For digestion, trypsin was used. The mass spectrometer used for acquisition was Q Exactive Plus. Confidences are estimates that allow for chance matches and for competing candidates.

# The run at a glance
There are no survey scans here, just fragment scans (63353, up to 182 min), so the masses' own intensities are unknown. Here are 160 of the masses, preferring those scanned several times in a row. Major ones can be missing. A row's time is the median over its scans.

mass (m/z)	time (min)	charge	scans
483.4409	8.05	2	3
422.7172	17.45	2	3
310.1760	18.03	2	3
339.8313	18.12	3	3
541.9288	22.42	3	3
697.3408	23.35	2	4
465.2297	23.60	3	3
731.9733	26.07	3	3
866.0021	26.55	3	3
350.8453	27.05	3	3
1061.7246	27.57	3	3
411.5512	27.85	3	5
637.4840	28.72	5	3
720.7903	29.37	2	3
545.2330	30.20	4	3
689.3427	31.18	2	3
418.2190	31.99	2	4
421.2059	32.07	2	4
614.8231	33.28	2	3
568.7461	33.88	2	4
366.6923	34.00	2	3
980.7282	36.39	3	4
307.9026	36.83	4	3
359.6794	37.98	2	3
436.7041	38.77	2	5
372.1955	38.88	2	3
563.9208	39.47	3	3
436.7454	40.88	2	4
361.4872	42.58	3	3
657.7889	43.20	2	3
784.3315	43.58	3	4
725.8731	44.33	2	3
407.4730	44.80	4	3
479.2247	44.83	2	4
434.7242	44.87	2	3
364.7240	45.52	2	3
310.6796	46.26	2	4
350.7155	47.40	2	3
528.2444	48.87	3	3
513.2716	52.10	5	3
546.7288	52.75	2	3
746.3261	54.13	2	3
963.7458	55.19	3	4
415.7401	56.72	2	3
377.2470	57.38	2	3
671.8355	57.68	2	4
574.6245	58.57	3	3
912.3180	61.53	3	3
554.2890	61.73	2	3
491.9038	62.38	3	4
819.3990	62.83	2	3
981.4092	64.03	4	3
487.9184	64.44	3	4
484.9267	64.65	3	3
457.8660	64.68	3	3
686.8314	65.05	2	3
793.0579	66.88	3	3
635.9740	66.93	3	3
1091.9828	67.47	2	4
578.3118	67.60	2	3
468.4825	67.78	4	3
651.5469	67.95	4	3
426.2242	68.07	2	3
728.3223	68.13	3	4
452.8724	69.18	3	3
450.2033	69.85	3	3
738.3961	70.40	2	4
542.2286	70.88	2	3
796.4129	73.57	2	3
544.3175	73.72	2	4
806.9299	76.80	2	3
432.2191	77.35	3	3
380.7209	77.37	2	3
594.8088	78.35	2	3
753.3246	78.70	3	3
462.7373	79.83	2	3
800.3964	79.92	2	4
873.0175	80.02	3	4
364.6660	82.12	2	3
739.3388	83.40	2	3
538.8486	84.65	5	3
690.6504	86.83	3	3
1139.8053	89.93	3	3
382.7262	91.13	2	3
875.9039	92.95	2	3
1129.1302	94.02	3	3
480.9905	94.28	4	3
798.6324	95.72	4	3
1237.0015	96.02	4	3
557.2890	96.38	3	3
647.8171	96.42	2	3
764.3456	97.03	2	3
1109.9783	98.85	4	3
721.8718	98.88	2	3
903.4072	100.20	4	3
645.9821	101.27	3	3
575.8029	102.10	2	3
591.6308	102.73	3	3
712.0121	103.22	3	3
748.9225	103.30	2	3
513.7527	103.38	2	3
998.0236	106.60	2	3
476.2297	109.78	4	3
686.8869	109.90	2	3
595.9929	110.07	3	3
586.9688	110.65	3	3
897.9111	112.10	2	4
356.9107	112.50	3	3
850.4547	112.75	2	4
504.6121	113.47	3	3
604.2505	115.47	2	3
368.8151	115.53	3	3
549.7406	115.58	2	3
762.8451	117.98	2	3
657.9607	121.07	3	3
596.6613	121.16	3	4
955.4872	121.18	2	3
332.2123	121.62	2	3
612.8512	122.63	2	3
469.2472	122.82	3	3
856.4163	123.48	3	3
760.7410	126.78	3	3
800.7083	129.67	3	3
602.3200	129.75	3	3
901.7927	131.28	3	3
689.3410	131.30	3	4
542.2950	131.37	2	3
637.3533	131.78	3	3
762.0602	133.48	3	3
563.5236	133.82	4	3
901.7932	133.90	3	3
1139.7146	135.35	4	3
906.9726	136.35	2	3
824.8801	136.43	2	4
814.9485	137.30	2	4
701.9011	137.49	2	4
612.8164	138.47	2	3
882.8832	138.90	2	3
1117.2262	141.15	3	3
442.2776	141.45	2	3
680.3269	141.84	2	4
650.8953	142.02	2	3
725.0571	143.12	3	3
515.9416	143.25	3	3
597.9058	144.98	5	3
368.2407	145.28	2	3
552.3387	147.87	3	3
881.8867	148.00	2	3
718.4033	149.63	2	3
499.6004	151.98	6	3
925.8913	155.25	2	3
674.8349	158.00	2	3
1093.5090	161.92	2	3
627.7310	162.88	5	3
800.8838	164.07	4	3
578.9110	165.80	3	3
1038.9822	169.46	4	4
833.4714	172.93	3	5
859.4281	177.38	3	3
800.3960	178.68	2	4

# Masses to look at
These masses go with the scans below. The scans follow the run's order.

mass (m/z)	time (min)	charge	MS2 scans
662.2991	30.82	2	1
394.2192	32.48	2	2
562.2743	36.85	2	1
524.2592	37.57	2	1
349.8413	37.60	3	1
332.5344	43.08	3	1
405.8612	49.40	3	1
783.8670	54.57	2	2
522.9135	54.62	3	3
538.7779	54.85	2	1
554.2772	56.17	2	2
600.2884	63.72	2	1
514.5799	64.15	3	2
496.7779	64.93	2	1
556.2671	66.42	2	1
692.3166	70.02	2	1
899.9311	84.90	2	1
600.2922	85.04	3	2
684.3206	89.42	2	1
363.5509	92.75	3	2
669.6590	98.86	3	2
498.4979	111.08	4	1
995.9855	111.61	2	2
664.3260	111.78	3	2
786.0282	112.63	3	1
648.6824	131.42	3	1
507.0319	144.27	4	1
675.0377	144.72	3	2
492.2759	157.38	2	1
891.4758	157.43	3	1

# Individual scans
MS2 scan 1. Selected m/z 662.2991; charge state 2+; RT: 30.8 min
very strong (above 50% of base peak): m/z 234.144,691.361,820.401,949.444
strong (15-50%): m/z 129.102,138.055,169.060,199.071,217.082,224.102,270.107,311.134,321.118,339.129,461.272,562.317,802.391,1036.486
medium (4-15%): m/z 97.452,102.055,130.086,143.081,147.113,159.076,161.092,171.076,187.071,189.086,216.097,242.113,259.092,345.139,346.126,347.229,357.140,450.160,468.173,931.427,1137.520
Interpreted peaks: [(147.11, "y1+ +K"), (234.14, "y2+ +S"), (347.23, "y3+ +L"), (461.27, "y4+ +N"), (562.32, "y5+ +T"), (691.36, "y6+ +E"), (820.40, "y7+ +E"), (949.44, "y8+ +E"), (1036.49, "y9+ +S"), (1137.52, "y10+ +T"), (187.07, "b2+ +EG"), (129.10, "y1-H2O+"), (130.09, "y1-NH3+"), (802.39, "y7-H2O+"), (931.43, "y8-H2O+"), (169.06, "b2-H2O+"), (270.11, "b3-H2O+"), (357.14, "b4-H2O+"), (102.06, "a1+"), (159.08, "a2+"), (161.09, "internal-TS-CO"), (171.08, "internal-TS-H2O"), (189.09, "internal-TS"), (199.07, "internal-SE-H2O"), (216.10, "internal-TN"), (217.08, "internal-SE"), (259.09, "internal-EE"), (345.14, "internal-ETN"), (346.13, "internal-SEE")]
Candidate: EGTSEEETNLSK 99%

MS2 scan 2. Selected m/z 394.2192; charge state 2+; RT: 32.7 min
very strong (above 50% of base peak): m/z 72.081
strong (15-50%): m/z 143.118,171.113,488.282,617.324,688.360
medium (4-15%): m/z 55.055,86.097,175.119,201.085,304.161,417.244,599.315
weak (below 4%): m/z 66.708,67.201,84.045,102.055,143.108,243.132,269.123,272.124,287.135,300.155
Interpreted peaks: [(175.12, "y1+ +R"), (304.16, "y2+ +E"), (417.24, "y3+ +L"), (488.28, "y4+ +A"), (617.32, "y5+ +E"), (688.36, "y6+ +A"), (171.11, "b2+ +VA"), (300.16, "b3+ +E"), (287.14, "y2-NH3+"), (599.32, "y5-H2O+"), (143.12, "a2+"), (201.09, "internal-AE"), (243.13, "internal-LE"), (272.12, "internal-AEA"), (72.08, "immonium V"), (84.05, "immonium E-H2O"), (86.10, "immonium L/I"), (102.06, "immonium E")]
Candidate: VAEALER 99%

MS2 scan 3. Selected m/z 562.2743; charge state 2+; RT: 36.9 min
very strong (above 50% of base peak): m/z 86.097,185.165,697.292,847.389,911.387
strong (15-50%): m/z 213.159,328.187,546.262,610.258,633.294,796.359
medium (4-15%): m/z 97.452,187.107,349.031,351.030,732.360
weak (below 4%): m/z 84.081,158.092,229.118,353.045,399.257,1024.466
Interpreted peaks: [(610.26, "y6+"), (697.29, "y7+ +S"), (796.36, "y8+ +V"), (911.39, "y9+ +D"), (1024.47, "y10+ +I"), (213.16, "b2+ +VI"), (328.19, "b3+ +D"), (158.09, "y1-NH3+"), (546.26, "y6-CH4SO+"), (633.29, "y7-CH4SO+"), (732.36, "y8-CH4SO+"), (847.39, "y9-CH4SO+"), (185.17, "a2+"), (187.11, "internal-VS"), (229.12, "internal-ID"), (86.10, "immonium L/I")]
Candidate: VIDVSGSM[Oxidation]SGR 99%

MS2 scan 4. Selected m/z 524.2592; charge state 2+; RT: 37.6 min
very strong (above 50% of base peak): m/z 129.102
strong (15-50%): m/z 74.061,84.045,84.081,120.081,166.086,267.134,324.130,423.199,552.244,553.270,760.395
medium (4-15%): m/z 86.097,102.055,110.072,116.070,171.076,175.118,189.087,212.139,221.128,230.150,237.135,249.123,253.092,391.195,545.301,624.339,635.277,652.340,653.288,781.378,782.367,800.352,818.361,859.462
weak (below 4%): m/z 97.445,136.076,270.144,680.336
Interpreted peaks: [(166.09, "y1+ +F"), (267.13, "y2+ +T"), (818.36, "y7+"), (230.15, "b2+ +TK"), (553.27, "b5+ +ADH"), (652.34, "b6+ +V"), (781.38, "b7+ +E"), (391.20, "b7++"), (249.12, "y2-H2O+"), (800.35, "y7-H2O+"), (212.14, "b2-H2O+"), (74.06, "a1+"), (324.13, "internal-ADH"), (423.20, "internal-ADHV"), (84.05, "immonium E-H2O"), (84.08, "immonium K-NH3"), (102.06, "immonium E"), (110.07, "immonium H"), (120.08, "immonium F")]
Candidate: TKADHVETF 99%

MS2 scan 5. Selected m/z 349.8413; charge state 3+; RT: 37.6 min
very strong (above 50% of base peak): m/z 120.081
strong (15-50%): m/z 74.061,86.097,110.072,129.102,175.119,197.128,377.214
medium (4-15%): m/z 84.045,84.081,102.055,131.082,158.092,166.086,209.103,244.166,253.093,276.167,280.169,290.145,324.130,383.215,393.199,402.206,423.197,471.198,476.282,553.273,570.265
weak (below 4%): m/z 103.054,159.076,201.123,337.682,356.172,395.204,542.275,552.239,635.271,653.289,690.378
Interpreted peaks: [(166.09, "y1+ +F"), (553.27, "b5+"), (74.06, "a1+"), (324.13, "internal-ADH"), (423.20, "internal-ADHV"), (84.05, "immonium E-H2O"), (84.08, "immonium K-NH3"), (102.06, "immonium E"), (110.07, "immonium H"), (120.08, "immonium F")]
Candidate: TKADHVETF 40%

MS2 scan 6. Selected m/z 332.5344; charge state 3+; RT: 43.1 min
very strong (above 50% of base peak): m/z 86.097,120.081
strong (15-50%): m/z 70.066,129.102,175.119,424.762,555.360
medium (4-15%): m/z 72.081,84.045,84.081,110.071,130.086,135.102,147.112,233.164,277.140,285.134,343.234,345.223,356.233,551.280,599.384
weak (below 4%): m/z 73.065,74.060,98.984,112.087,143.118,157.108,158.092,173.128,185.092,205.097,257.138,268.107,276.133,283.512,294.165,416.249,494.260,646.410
Interpreted peaks: [(175.12, "y1+ +R"), (345.22, "y3+ +GL"), (555.36, "y5+ +PI"), (356.23, "y6++ +R"), (424.76, "y7++ +H"), (283.51, "y7+++"), (285.13, "b2+ +FH"), (157.11, "y1-H2O+"), (158.09, "y1-NH3+"), (416.25, "y7-NH3++"), (257.14, "a2+"), (294.17, "internal-HR"), (70.07, "immonium P"), (86.10, "immonium L/I"), (110.07, "immonium H"), (112.09, "immonium R-NH3"), (120.08, "immonium F")]
Candidate: FHRPIGLR 99%

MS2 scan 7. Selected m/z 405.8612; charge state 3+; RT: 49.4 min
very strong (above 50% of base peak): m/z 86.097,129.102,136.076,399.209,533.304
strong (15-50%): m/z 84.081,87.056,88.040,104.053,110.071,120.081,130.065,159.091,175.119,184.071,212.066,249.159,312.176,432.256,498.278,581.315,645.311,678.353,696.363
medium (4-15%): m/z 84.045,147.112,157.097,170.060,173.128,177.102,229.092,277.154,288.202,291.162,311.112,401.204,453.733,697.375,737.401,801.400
Interpreted peaks: [(175.12, "y1+ +R"), (312.18, "y2+ +H"), (399.21, "y3+ +S"), (498.28, "y4+ +V"), (645.31, "y5+ +M[Oxidation]"), (801.40, "y7+ +GV"), (401.20, "y7++"), (229.09, "b2+ +NN"), (581.32, "y5-CH4SO+"), (737.40, "y7-CH4SO+"), (212.07, "b2-NH3+"), (87.06, "a1+"), (104.05, "immonium M"), (110.07, "immonium H"), (159.09, "immonium W")]
Candidate: NNWGVM[Oxidation]VSHR 99%

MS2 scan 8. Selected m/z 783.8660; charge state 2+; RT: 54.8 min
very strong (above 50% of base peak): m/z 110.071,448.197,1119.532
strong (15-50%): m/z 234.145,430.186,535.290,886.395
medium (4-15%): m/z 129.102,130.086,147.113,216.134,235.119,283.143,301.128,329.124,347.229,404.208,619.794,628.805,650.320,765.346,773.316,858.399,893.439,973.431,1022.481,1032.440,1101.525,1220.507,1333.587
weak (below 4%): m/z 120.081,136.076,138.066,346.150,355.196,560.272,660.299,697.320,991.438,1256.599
Interpreted peaks: [(147.11, "y1+ +K"), (234.15, "y2+ +S"), (347.23, "y3+ +L"), (535.29, "y5+ +GM"), (650.32, "y6+ +D"), (765.35, "y7+ +D"), (893.44, "y8+ +K"), (1022.48, "y9+ +E"), (1119.53, "y10+ +P"), (560.27, "y10++"), (1256.60, "y11+ +H"), (628.81, "y11++"), (448.20, "b3+ +FYH"), (1032.44, "b8+"), (1220.51, "b10+ +GM"), (1333.59, "b11+ +L"), (129.10, "y1-H2O+"), (130.09, "y1-NH3+"), (216.13, "y2-H2O+"), (1101.53, "y10-H2O+"), (619.79, "y11-H2O++"), (430.19, "b3-H2O+"), (283.14, "a2+"), (235.12, "internal-HP"), (301.13, "internal-YH"), (355.20, "internal-PEK"), (110.07, "immonium H"), (120.08, "immonium F"), (136.08, "immonium Y")]
Candidate: FYHPEKDDGMLSK 99%

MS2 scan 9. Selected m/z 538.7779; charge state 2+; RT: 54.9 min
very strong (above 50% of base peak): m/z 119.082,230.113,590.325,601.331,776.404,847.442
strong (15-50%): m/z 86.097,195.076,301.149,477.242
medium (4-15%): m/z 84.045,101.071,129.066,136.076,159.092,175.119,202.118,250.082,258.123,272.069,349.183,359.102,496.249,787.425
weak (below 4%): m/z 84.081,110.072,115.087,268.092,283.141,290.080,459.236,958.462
Interpreted peaks: [(175.12, "y1+ +R"), (349.18, "y3+ +SS"), (477.24, "y4+ +Q"), (590.33, "y5+ +L"), (776.40, "y6+ +W"), (847.44, "y7+ +A"), (230.11, "b2+ +TQ"), (301.15, "b3+ +A"), (283.14, "b3-H2O+"), (202.12, "a2+"), (258.12, "internal-AW"), (84.05, "immonium Q-NH3"), (86.10, "immonium L/I"), (101.07, "immonium Q"), (159.09, "immonium W")]
Candidate: TQAWLQSSR 99%

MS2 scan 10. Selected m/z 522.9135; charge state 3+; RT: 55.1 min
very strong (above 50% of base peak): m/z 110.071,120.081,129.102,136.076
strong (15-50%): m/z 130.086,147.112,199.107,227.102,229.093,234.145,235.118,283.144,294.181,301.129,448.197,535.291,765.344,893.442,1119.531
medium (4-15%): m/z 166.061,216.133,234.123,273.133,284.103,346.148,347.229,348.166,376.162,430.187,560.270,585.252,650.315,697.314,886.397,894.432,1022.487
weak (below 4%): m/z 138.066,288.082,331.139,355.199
Same neutral mass as scan 8, in a different charge state and at about the same time. Recurring here: scan 8's y3+, y5+, y6+, y7+, y8+, y9+, y10+ and y10++.
Interpreted peaks: [(147.11, "y1+ +K"), (234.15, "y2+ +S"), (347.23, "y3+ +L"), (535.29, "y5+ +GM"), (650.32, "y6+ +D"), (765.34, "y7+ +D"), (893.44, "y8+ +K"), (1022.49, "y9+ +E"), (1119.53, "y10+ +P"), (560.27, "y10++"), (448.20, "b3+ +FYH"), (129.10, "y1-H2O+"), (130.09, "y1-NH3+"), (216.13, "y2-H2O+"), (430.19, "b3-H2O+"), (283.14, "a2+"), (199.11, "internal-PE-CO"), (227.10, "internal-PE"), (235.12, "internal-HP"), (273.13, "internal-YH-CO"), (288.08, "internal-DDG"), (301.13, "internal-YH"), (355.20, "internal-PEK"), (585.25, "internal-PEKDD"), (110.07, "immonium H"), (120.08, "immonium F"), (136.08, "immonium Y")]
Candidate: FYHPEKDDGMLSK 99%

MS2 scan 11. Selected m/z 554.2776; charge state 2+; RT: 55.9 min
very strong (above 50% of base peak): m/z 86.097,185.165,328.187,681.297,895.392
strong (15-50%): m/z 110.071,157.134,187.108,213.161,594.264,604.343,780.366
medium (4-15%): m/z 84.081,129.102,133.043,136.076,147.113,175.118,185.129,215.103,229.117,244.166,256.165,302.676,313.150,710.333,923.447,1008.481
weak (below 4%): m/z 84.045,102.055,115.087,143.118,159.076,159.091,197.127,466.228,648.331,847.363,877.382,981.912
Compared with scan 3, this peptide measures about 15.99 Da lighter. The peaks in common include scan 3's b2+ and b3+. Moved by the same mass: that scan's y6+ to 594.26, y7+ to 681.30, y8+ to 780.37, y9+ to 895.39, y10+ to 1008.48.
Interpreted peaks: [(175.12, "y1+ +R"), (594.26, "y6+"), (681.30, "y7+ +S"), (780.37, "y8+ +V"), (895.39, "y9+ +D"), (1008.48, "y10+ +I"), (213.16, "b2+ +VI"), (328.19, "b3+ +D"), (877.38, "y9-H2O+"), (185.17, "a2+"), (187.11, "internal-VS"), (215.10, "internal-DV"), (229.12, "internal-ID"), (86.10, "immonium L/I")]
Candidate: VIDVSGSMSGR 99%

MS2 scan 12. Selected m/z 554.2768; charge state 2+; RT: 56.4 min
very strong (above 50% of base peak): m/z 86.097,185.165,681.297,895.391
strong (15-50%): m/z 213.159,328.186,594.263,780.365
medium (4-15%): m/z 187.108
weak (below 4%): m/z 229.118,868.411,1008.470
The same precursor as scan 11. Recurring here: that scan's b2+, b3+, y6+, y7+, y8+, y9+ and y10+.
Interpreted peaks: [(594.26, "y6+"), (681.30, "y7+ +S"), (780.37, "y8+ +V"), (895.39, "y9+ +D"), (1008.47, "y10+ +I"), (213.16, "b2+ +VI"), (328.19, "b3+ +D"), (185.17, "a2+"), (187.11, "internal-VS"), (229.12, "internal-ID"), (86.10, "immonium L/I")]
Candidate: VIDVSGSMSGR 99%

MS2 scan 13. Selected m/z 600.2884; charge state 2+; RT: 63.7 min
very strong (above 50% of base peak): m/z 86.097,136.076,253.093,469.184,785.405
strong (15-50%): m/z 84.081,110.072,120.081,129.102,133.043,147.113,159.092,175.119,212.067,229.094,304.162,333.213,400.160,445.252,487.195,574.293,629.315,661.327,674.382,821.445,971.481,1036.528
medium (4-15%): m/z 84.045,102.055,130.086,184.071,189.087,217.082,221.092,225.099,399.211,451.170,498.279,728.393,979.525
Relative to scan 7, this peptide measures about 16.00 Da lighter. The peaks in common include that scan's b2+, y1+, y3+ and y4+. Shifted by that mass: scan 7's y5+ to 629.32, y7+ to 785.41.
Interpreted peaks: [(175.12, "y1+ +R"), (399.21, "y3+ +SH"), (498.28, "y4+ +V"), (629.32, "y5+ +M"), (728.39, "y6+ +V"), (785.41, "y7+ +G"), (971.48, "y8+ +W"), (229.09, "b2+ +NN"), (212.07, "b2-NH3+"), (110.07, "immonium H"), (159.09, "immonium W")]
Candidate: NNWGVMVSHR 99%

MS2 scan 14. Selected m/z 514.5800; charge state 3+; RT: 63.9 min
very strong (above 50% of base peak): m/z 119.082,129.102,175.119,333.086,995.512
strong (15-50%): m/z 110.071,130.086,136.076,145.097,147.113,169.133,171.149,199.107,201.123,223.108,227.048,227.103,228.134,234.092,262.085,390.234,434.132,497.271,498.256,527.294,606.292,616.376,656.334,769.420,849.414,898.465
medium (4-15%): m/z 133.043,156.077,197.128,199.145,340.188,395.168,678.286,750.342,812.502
Interpreted peaks: [(147.11, "y1+ +K"), (390.23, "y4+ +GSV"), (527.29, "y5+ +H"), (656.33, "y6+ +E"), (769.42, "y7+ +L"), (898.47, "y8+ +E"), (995.51, "y9+ +P"), (498.26, "y9++"), (262.09, "b2+ +TC[Carbamidomethyl]"), (434.13, "b4+ +GD"), (129.10, "y1-H2O+"), (130.09, "y1-NH3+"), (234.09, "a2+"), (333.09, "internal-C[Carbamidomethyl]GD"), (340.19, "internal-IPE"), (606.29, "internal-PELEH"), (110.07, "immonium H"), (133.04, "immonium C(cam)")]
Candidate: TC[Carbamidomethyl]GDIPELEHGSVK 99%

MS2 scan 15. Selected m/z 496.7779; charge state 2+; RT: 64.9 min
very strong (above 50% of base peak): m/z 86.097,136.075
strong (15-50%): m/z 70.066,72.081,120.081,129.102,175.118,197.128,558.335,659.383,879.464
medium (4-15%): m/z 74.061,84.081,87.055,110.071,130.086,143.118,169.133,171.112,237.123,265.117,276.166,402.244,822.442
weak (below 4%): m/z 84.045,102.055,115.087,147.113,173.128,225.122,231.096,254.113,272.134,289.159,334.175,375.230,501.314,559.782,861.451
Interpreted peaks: [(175.12, "y1+ +R"), (289.16, "y2+ +N"), (402.24, "y3+ +I"), (501.31, "y4+ +V"), (558.34, "y5+ +G"), (659.38, "y6+ +T"), (822.44, "y7+ +Y"), (879.46, "y8+ +G"), (171.11, "b2+ +LG"), (334.18, "b3+ +Y"), (272.13, "y2-NH3+"), (861.45, "y8-H2O+"), (143.12, "a2+"), (237.12, "internal-YT-CO"), (265.12, "internal-YT"), (72.08, "immonium V"), (74.06, "immonium T"), (86.10, "immonium L/I"), (87.06, "immonium N"), (136.08, "immonium Y")]
Candidate: LGYTGVINR 99%

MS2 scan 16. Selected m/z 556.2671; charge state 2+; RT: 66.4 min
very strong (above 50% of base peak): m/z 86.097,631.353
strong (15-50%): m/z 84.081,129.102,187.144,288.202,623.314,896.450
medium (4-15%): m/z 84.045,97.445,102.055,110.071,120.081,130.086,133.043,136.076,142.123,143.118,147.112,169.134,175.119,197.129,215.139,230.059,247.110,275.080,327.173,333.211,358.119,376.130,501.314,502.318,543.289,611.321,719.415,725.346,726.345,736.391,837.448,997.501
Interpreted peaks: [(175.12, "y1+ +R"), (288.20, "y2+ +I"), (623.31, "y5+ +GYD"), (736.39, "y6+ +L"), (837.45, "y7+ +T"), (275.08, "b2+ +C[Carbamidomethyl]N"), (376.13, "b3+ +T"), (358.12, "b3-H2O+"), (133.04, "a1+"), (86.10, "immonium L/I"), (136.08, "immonium Y")]
Candidate: C[Carbamidomethyl]NTLGYDIR 90%

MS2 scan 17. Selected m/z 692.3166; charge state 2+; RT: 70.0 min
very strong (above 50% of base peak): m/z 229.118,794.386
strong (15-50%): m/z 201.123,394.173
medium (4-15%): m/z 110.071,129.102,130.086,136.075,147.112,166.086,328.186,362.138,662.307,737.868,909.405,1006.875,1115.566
Interpreted peaks: [(147.11, "y1+ +K"), (394.17, "y3+ +C[Carbamidomethyl]S"), (794.39, "y7+"), (909.41, "y8+ +D"), (229.12, "b2+ +VE"), (328.19, "b3+ +V"), (129.10, "y1-H2O+"), (130.09, "y1-NH3+"), (201.12, "a2+"), (362.14, "internal-VM[Oxidation]D")]
Candidate: VEVM[Oxidation]DPGFVC[Carbamidomethyl]SK 99%

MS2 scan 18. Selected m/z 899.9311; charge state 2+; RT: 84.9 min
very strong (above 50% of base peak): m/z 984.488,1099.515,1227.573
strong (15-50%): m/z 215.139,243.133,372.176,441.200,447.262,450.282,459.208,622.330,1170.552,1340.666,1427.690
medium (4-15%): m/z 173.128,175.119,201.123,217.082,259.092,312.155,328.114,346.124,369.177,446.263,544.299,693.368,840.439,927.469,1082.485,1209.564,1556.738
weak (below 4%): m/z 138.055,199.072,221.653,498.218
Interpreted peaks: [(175.12, "y1+ +R"), (450.28, "y3+ +KF"), (622.33, "y5+ +GD"), (693.37, "y6+ +A"), (840.44, "y7+ +F"), (927.47, "y8+ +S"), (984.49, "y9+ +G"), (1099.52, "y10+ +N[Deamidated]"), (1170.55, "y11+ +A"), (1227.57, "y12+ +G"), (1340.67, "y13+ +L"), (1427.69, "y14+ +S"), (1556.74, "y15+ +E"), (243.13, "b2+ +IE"), (372.18, "b3+ +E"), (459.21, "b4+ +S"), (1082.49, "y10-NH3+"), (1209.56, "y12-H2O+"), (441.20, "b4-H2O+"), (215.14, "a2+"), (173.13, "internal-SL-CO"), (199.07, "internal-ES-H2O"), (201.12, "internal-SL"), (217.08, "internal-ES"), (259.09, "internal-EE"), (328.11, "internal-EES-H2O"), (346.12, "internal-EES")]
Candidate: IEESLGAN[Deamidated]GSFAGDKFR 99%

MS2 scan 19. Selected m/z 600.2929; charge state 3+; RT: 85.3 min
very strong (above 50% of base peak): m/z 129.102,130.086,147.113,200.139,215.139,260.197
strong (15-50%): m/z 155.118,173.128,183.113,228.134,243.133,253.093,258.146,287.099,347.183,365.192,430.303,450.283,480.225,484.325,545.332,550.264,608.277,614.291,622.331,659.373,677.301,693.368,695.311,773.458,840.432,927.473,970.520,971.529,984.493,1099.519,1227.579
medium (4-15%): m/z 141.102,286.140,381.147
Same neutral mass as scan 18, in a different charge state and at about the same time. Recurring here: that scan's y3+, y5+, y6+, y7+, y8+, y9+, y10+ and y12+.
Interpreted peaks: [(450.28, "y3+ +KFR"), (622.33, "y5+ +GD"), (693.37, "y6+ +A"), (347.18, "y6++"), (840.43, "y7+ +F"), (927.47, "y8+ +S"), (984.49, "y9+ +G"), (1099.52, "y10+ +N[Deamidated]"), (550.26, "y10++"), (1227.58, "y12+ +GA"), (614.29, "y12++"), (243.13, "b2+ +IE"), (215.14, "a2+"), (258.15, "internal-SLG")]
Candidate: IEESLGAN[Deamidated]GSFAGDKFR 99%

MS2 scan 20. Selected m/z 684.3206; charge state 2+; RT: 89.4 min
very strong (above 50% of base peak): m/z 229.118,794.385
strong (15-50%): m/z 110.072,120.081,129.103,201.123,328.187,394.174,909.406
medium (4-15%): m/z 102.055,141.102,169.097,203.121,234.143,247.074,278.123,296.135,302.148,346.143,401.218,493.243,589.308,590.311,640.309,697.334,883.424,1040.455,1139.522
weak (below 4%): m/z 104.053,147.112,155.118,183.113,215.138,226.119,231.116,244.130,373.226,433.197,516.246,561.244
Relative to scan 17, this peptide measures about 15.99 Da lighter. Shared peaks include that scan's b2+, b3+, y1+, y3+, y7+ and y8+.
Interpreted peaks: [(147.11, "y1+ +K"), (234.14, "y2+ +S"), (394.17, "y3+ +C[Carbamidomethyl]"), (493.24, "y4+ +V"), (640.31, "y5+ +F"), (697.33, "y6+ +G"), (794.39, "y7+ +P"), (909.41, "y8+ +D"), (1040.46, "y9+ +M"), (1139.52, "y10+ +V"), (229.12, "b2+ +VE"), (328.19, "b3+ +V"), (129.10, "y1-H2O+"), (201.12, "a2+"), (203.12, "internal-VM-CO"), (231.12, "internal-VM"), (247.07, "internal-MD"), (302.15, "internal-PGF"), (346.14, "internal-VMD"), (401.22, "internal-PGFV"), (561.24, "internal-PGFVC[Carbamidomethyl]"), (102.06, "immonium E"), (104.05, "immonium M"), (120.08, "immonium F")]
Candidate: VEVMDPGFVC[Carbamidomethyl]SK 99%

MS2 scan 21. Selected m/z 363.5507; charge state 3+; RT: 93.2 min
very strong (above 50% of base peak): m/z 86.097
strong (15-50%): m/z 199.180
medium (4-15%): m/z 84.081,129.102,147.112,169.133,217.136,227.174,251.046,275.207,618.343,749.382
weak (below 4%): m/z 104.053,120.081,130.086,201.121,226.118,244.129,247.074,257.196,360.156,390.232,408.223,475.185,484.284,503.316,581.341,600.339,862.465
Interpreted peaks: [(147.11, "y1+ +K"), (275.21, "y2+ +K"), (390.23, "y3+ +N[Deamidated]"), (503.32, "y4+ +L"), (618.34, "y5+ +D"), (749.38, "y6+ +M"), (862.47, "y7+ +L"), (227.17, "b2+ +IL"), (129.10, "y1-H2O+"), (130.09, "y1-NH3+"), (257.20, "y2-H2O+"), (199.18, "a2+"), (244.13, "internal-N[Deamidated]K"), (247.07, "internal-MD"), (360.16, "internal-LMD"), (475.19, "internal-MDLN[Deamidated]"), (84.08, "immonium K-NH3"), (86.10, "immonium L/I"), (104.05, "immonium M")]
Candidate: ILLMDLN[Deamidated]KK 99%

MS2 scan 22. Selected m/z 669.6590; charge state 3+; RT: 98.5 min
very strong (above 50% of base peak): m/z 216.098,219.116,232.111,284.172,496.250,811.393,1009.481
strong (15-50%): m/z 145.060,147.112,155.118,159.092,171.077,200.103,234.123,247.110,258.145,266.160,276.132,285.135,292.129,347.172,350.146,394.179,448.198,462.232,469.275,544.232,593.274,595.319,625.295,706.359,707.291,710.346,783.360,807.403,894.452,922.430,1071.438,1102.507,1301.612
Interpreted peaks: [(147.11, "y1+ +K"), (284.17, "y2+ +H"), (200.10, "y3++ +D"), (496.25, "y4+ +P"), (595.32, "y5+ +V"), (710.35, "y6+ +D"), (811.39, "y7+ +T"), (1102.51, "y9+ +YQ"), (1301.61, "y11+ +AQ"), (807.40, "y14++ +QAL"), (247.11, "b2+ +M[Oxidation]V"), (394.18, "b3+ +F"), (593.27, "b5+ +QA"), (706.36, "b6+ +L"), (266.16, "y2-H2O+"), (922.43, "y8-NH3+"), (219.12, "a2+"), (276.13, "internal-FQ"), (292.13, "internal-QY"), (347.17, "internal-FQA"), (350.15, "internal-PDH")]
Candidate: M[Oxidation]VFQALAQYQTDVPDHK 99%

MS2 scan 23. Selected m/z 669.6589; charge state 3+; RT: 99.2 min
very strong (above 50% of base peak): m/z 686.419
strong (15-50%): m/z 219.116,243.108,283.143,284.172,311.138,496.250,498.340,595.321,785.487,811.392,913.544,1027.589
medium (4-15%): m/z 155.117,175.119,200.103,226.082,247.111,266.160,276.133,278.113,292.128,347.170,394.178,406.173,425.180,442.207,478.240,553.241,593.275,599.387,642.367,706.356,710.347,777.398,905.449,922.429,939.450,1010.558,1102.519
Same precursor as scan 22. Shared peaks include that scan's b6+, y2+, y3++, y4+, y5+, y6+, y7+ and y9+.
Interpreted peaks: [(284.17, "y2+ +HK"), (200.10, "y3++ +D"), (496.25, "y4+ +P"), (595.32, "y5+ +V"), (710.35, "y6+ +D"), (811.39, "y7+ +T"), (939.45, "y8+ +Q"), (1102.52, "y9+ +Y"), (247.11, "b2+ +M[Oxidation]V"), (394.18, "b3+ +F"), (593.28, "b5+ +QA"), (706.36, "b6+ +L"), (777.40, "b7+ +A"), (905.45, "b8+ +Q"), (266.16, "y2-H2O+"), (478.24, "y4-H2O+"), (922.43, "y8-NH3+"), (219.12, "a2+"), (347.17, "internal-FQA")]
Candidate: M[Oxidation]VFQALAQYQTDVPDHK 99%

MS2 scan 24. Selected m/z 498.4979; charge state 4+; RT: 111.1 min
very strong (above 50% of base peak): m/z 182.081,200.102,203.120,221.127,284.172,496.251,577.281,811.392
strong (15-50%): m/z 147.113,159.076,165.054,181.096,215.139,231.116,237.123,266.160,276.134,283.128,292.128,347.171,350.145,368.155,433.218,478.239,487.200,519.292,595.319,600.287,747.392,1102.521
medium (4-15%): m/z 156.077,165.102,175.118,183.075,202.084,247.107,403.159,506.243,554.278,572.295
Relative to scan 23, the neutral mass is about 15.99 Da lighter. Recurring here: that scan's y2+, y3++, y4+, y5+, y7+ and y9+. Shifted by that mass: scan 23's b2+ to 231.12, b5+ to 577.28.
Interpreted peaks: [(147.11, "y1+ +K"), (284.17, "y2+ +H"), (200.10, "y3++ +D"), (496.25, "y4+ +P"), (595.32, "y5+ +V"), (811.39, "y7+ +TD"), (1102.52, "y9+ +YQ"), (231.12, "b2+ +MV"), (506.24, "b4+ +FQ"), (577.28, "b5+ +A"), (266.16, "y2-H2O+"), (478.24, "y4-H2O+"), (203.12, "a2+"), (276.13, "internal-FQ"), (292.13, "internal-QY"), (347.17, "internal-FQA"), (350.15, "internal-PDH")]
Candidate: MVFQALAQYQTDVPDHK 99%

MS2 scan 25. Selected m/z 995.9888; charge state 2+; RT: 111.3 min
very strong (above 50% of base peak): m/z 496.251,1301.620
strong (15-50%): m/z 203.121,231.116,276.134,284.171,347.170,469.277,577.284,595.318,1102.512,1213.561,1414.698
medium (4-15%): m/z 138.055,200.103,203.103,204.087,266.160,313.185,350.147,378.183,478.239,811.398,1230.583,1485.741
The same neutral mass as scan 24, at another charge and at about the same time. Shared peaks include that scan's b2+, b5+, y2+, y4+, y5+, y7+ and y9+.
Interpreted peaks: [(284.17, "y2+ +HK"), (496.25, "y4+ +PD"), (595.32, "y5+ +V"), (811.40, "y7+ +TD"), (1102.51, "y9+ +YQ"), (1230.58, "y10+ +Q"), (1301.62, "y11+ +A"), (1414.70, "y12+ +L"), (1485.74, "y13+ +A"), (231.12, "b2+ +MV"), (378.18, "b3+ +F"), (577.28, "b5+ +QA"), (266.16, "y2-H2O+"), (478.24, "y4-H2O+"), (1213.56, "y10-NH3+"), (203.12, "a2+"), (200.10, "internal-QA"), (276.13, "internal-FQ"), (313.19, "internal-QAL"), (347.17, "internal-FQA"), (350.15, "internal-PDH")]
Candidate: MVFQALAQYQTDVPDHK 99%

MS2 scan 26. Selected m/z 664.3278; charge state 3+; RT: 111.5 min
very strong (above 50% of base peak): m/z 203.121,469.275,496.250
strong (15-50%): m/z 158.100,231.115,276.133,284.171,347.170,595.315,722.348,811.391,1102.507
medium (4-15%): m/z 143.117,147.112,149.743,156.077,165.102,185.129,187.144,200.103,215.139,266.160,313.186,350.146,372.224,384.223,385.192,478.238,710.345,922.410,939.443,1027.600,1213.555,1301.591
The same neutral mass as scan 24, at another charge and at about the same time. Recurring here: that scan's b2+, y1+, y2+, y3++, y4+, y5+, y7+ and y9+.
Interpreted peaks: [(147.11, "y1+ +K"), (284.17, "y2+ +H"), (200.10, "y3++ +D"), (496.25, "y4+ +P"), (595.32, "y5+ +V"), (710.35, "y6+ +D"), (811.39, "y7+ +T"), (939.44, "y8+ +Q"), (1102.51, "y9+ +Y"), (1301.59, "y11+ +AQ"), (231.12, "b2+ +MV"), (266.16, "y2-H2O+"), (478.24, "y4-H2O+"), (1213.56, "y10-NH3+"), (203.12, "a2+"), (185.13, "internal-AL"), (276.13, "internal-FQ"), (313.19, "internal-QAL"), (347.17, "internal-FQA"), (350.15, "internal-PDH"), (384.22, "internal-QALA")]
Candidate: MVFQALAQYQTDVPDHK 99%

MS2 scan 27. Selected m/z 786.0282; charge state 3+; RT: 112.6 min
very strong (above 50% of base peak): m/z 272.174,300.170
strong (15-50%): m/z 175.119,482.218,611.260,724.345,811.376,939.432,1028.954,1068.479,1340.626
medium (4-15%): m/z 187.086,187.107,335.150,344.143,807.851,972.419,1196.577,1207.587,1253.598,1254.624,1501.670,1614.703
Interpreted peaks: [(175.12, "y1+ +R"), (335.15, "y2+ +C[Carbamidomethyl]"), (482.22, "y3+ +F"), (611.26, "y4+ +E"), (724.35, "y5+ +L"), (811.38, "y6+ +S"), (939.43, "y7+ +Q"), (1068.48, "y8+ +E"), (1196.58, "y9+ +K"), (1253.60, "y10+ +G"), (1340.63, "y11+ +S"), (1614.70, "y13+ +NC[Carbamidomethyl]"), (807.85, "y13++"), (972.42, "y16++ +DDV"), (1028.95, "y17++ +L"), (300.17, "b2+ +IW"), (272.17, "a2+"), (344.14, "internal-LDD")]
Candidate: IWLDDVNC[Carbamidomethyl]SGKEQSLEFC[Carbamidomethyl]R 99%

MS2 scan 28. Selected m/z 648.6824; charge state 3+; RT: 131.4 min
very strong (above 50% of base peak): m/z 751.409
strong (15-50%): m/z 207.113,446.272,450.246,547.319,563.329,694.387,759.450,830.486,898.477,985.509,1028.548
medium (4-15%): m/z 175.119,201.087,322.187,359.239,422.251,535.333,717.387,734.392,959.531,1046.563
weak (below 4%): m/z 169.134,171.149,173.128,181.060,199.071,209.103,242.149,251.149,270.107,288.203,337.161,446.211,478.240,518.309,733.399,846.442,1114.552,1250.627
Interpreted peaks: [(175.12, "y1+ +R"), (288.20, "y2+ +L"), (359.24, "y3+ +A"), (446.27, "y4+ +S"), (547.32, "y5+ +T"), (694.39, "y6+ +F"), (751.41, "y7+ +G"), (898.48, "y8+ +F"), (985.51, "y9+ +S"), (1114.55, "y10+ +E"), (242.15, "b2+ +IQ"), (450.25, "b4+ +AH"), (563.33, "b5+ +L"), (759.45, "b7+ +PV"), (830.49, "b8+ +A"), (959.53, "b9+ +E"), (1046.56, "b10+ +S"), (733.40, "y7-H2O+"), (1028.55, "b10-H2O+"), (422.25, "a4+"), (535.33, "a5+"), (201.09, "internal-AE"), (209.10, "internal-AH"), (251.15, "internal-HL"), (322.19, "internal-AHL"), (337.16, "internal-QAH")]
Candidate: IQAHLPVAESFGFTSALR 99%

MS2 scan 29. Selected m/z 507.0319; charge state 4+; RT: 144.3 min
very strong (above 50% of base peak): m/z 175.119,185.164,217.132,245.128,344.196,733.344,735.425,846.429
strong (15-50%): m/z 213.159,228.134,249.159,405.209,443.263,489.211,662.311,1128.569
Interpreted peaks: [(175.12, "y1+ +R"), (405.21, "y3+ +TE"), (662.31, "y5+ +QE"), (733.34, "y6+ +A"), (846.43, "y7+ +L"), (213.16, "b2+ +LV"), (185.16, "a2+"), (217.13, "internal-PF-CO"), (228.13, "internal-VQ"), (245.13, "internal-PF"), (344.20, "internal-VPF"), (443.26, "internal-VPFV")]
Candidate: LVPFVVQLSGHLAQETER via the M+2 peak 90%

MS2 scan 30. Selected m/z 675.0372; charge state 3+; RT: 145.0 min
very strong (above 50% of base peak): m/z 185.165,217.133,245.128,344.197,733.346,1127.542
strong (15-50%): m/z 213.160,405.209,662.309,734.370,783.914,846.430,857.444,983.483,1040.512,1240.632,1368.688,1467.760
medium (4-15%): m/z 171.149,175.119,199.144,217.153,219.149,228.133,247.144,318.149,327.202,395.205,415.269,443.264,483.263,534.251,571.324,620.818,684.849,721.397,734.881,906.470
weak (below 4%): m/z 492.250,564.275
Interpreted peaks: [(175.12, "y1+ +R"), (405.21, "y3+ +TE"), (534.25, "y4+ +E"), (662.31, "y5+ +Q"), (733.35, "y6+ +A"), (846.43, "y7+ +L"), (983.48, "y8+ +H"), (492.25, "y8++"), (1040.51, "y9+ +G"), (1127.54, "y10+ +S"), (564.28, "y10++"), (1240.63, "y11+ +L"), (620.82, "y11++"), (1368.69, "y12+ +Q"), (684.85, "y12++"), (1467.76, "y13+ +V"), (783.91, "y14++ +V"), (857.44, "y15++ +F"), (213.16, "b2+ +LV"), (185.17, "a2+"), (171.15, "internal-VV-CO"), (199.14, "internal-VV"), (217.13, "internal-PF-CO"), (219.15, "internal-FV-CO"), (228.13, "internal-VQ"), (245.13, "internal-PF"), (247.14, "internal-FV"), (327.20, "internal-VVQ"), (344.20, "internal-VPF"), (395.21, "internal-LSGH"), (443.26, "internal-VPFV"), (571.32, "internal-PFVVQ")]
Candidate: LVPFVVQLSGHLAQETER 99%

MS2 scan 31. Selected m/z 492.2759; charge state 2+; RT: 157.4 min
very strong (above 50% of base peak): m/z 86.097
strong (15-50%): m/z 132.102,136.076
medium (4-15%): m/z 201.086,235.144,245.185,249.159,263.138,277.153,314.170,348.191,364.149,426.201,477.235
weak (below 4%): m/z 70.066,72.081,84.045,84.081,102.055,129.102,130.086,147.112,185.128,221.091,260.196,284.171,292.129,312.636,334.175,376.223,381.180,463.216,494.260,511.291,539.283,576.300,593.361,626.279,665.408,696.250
Interpreted peaks: [(132.10, "y1+ +L"), (245.19, "y2+ +L"), (263.14, "b2+ +YV"), (426.20, "b3+ +Y"), (539.28, "b4+ +I"), (235.14, "a2+"), (511.29, "a4+"), (185.13, "internal-IA"), (201.09, "internal-AE"), (249.16, "internal-YI-CO"), (277.15, "internal-YI"), (314.17, "internal-IAE"), (348.19, "internal-YIA"), (376.22, "internal-VYI"), (477.24, "internal-YIAE"), (72.08, "immonium V"), (84.05, "immonium E-H2O"), (86.10, "immonium L/I"), (102.06, "immonium E"), (136.08, "immonium Y")]
Candidate: YVYIAELL 95%

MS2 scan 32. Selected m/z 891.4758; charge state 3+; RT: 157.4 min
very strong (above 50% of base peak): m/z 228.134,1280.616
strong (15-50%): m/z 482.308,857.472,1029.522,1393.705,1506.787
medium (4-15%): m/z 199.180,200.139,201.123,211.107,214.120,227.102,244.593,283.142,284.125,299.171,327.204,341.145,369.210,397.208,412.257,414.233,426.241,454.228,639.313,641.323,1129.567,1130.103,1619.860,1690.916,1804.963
Interpreted peaks: [(482.31, "y4+"), (857.47, "y7+ +LMM"), (1029.52, "y9+ +GD"), (1280.62, "y12+ +GGH"), (1393.71, "y13+ +L"), (1506.79, "y14+ +I"), (1619.86, "y15+ +I"), (1690.92, "y16+ +A"), (1804.96, "y17+ +N"), (228.13, "b2+ +LN"), (327.20, "b3+ +V"), (414.23, "b4+ +S"), (211.11, "b2-NH3+"), (397.21, "b4-NH3+"), (200.14, "a2+"), (214.12, "internal-NV"), (227.10, "internal-PE"), (299.17, "internal-INA"), (341.15, "internal-PEN"), (412.26, "internal-INAI"), (454.23, "internal-PENI"), (639.31, "internal-PENINA")]
Candidate: LNVSPENINAIILGGHGDLMMPLPR via the M+1 peak 98%

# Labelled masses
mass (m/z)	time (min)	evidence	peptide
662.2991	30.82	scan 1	EGTSEEETNLSK
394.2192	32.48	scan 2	VAEALER
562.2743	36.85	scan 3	VIDVSGSM[Oxidation]SGR
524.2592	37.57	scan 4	TKADHVETF
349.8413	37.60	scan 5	TKADHVETF (only a guess)
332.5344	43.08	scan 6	FHRPIGLR
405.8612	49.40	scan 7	NNWGVM[Oxidation]VSHR
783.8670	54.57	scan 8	FYHPEKDDGMLSK
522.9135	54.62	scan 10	FYHPEKDDGMLSK
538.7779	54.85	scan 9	TQAWLQSSR
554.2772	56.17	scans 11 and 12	VIDVSGSMSGR
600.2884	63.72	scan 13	NNWGVMVSHR
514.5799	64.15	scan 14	TC[Carbamidomethyl]GDIPELEHGSVK
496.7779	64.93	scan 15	LGYTGVINR
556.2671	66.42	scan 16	C[Carbamidomethyl]NTLGYDIR
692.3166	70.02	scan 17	VEVM[Oxidation]DPGFVC[Carbamidomethyl]SK
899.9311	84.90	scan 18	IEESLGAN[Deamidated]GSFAGDKFR
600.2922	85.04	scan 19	IEESLGAN[Deamidated]GSFAGDKFR
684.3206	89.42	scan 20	VEVMDPGFVC[Carbamidomethyl]SK
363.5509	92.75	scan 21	ILLMDLN[Deamidated]KK
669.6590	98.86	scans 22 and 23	M[Oxidation]VFQALAQYQTDVPDHK
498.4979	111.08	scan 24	MVFQALAQYQTDVPDHK
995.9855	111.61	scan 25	MVFQALAQYQTDVPDHK
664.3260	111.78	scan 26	MVFQALAQYQTDVPDHK
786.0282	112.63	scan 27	IWLDDVNC[Carbamidomethyl]SGKEQSLEFC[Carbamidomethyl]R
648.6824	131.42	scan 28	IQAHLPVAESFGFTSALR
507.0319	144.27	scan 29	LVPFVVQLSGHLAQETER via the M+2 peak
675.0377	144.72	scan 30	LVPFVVQLSGHLAQETER
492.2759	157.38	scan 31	YVYIAELL
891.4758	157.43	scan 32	LNVSPENINAIILGGHGDLMMPLPR via the M+1 peak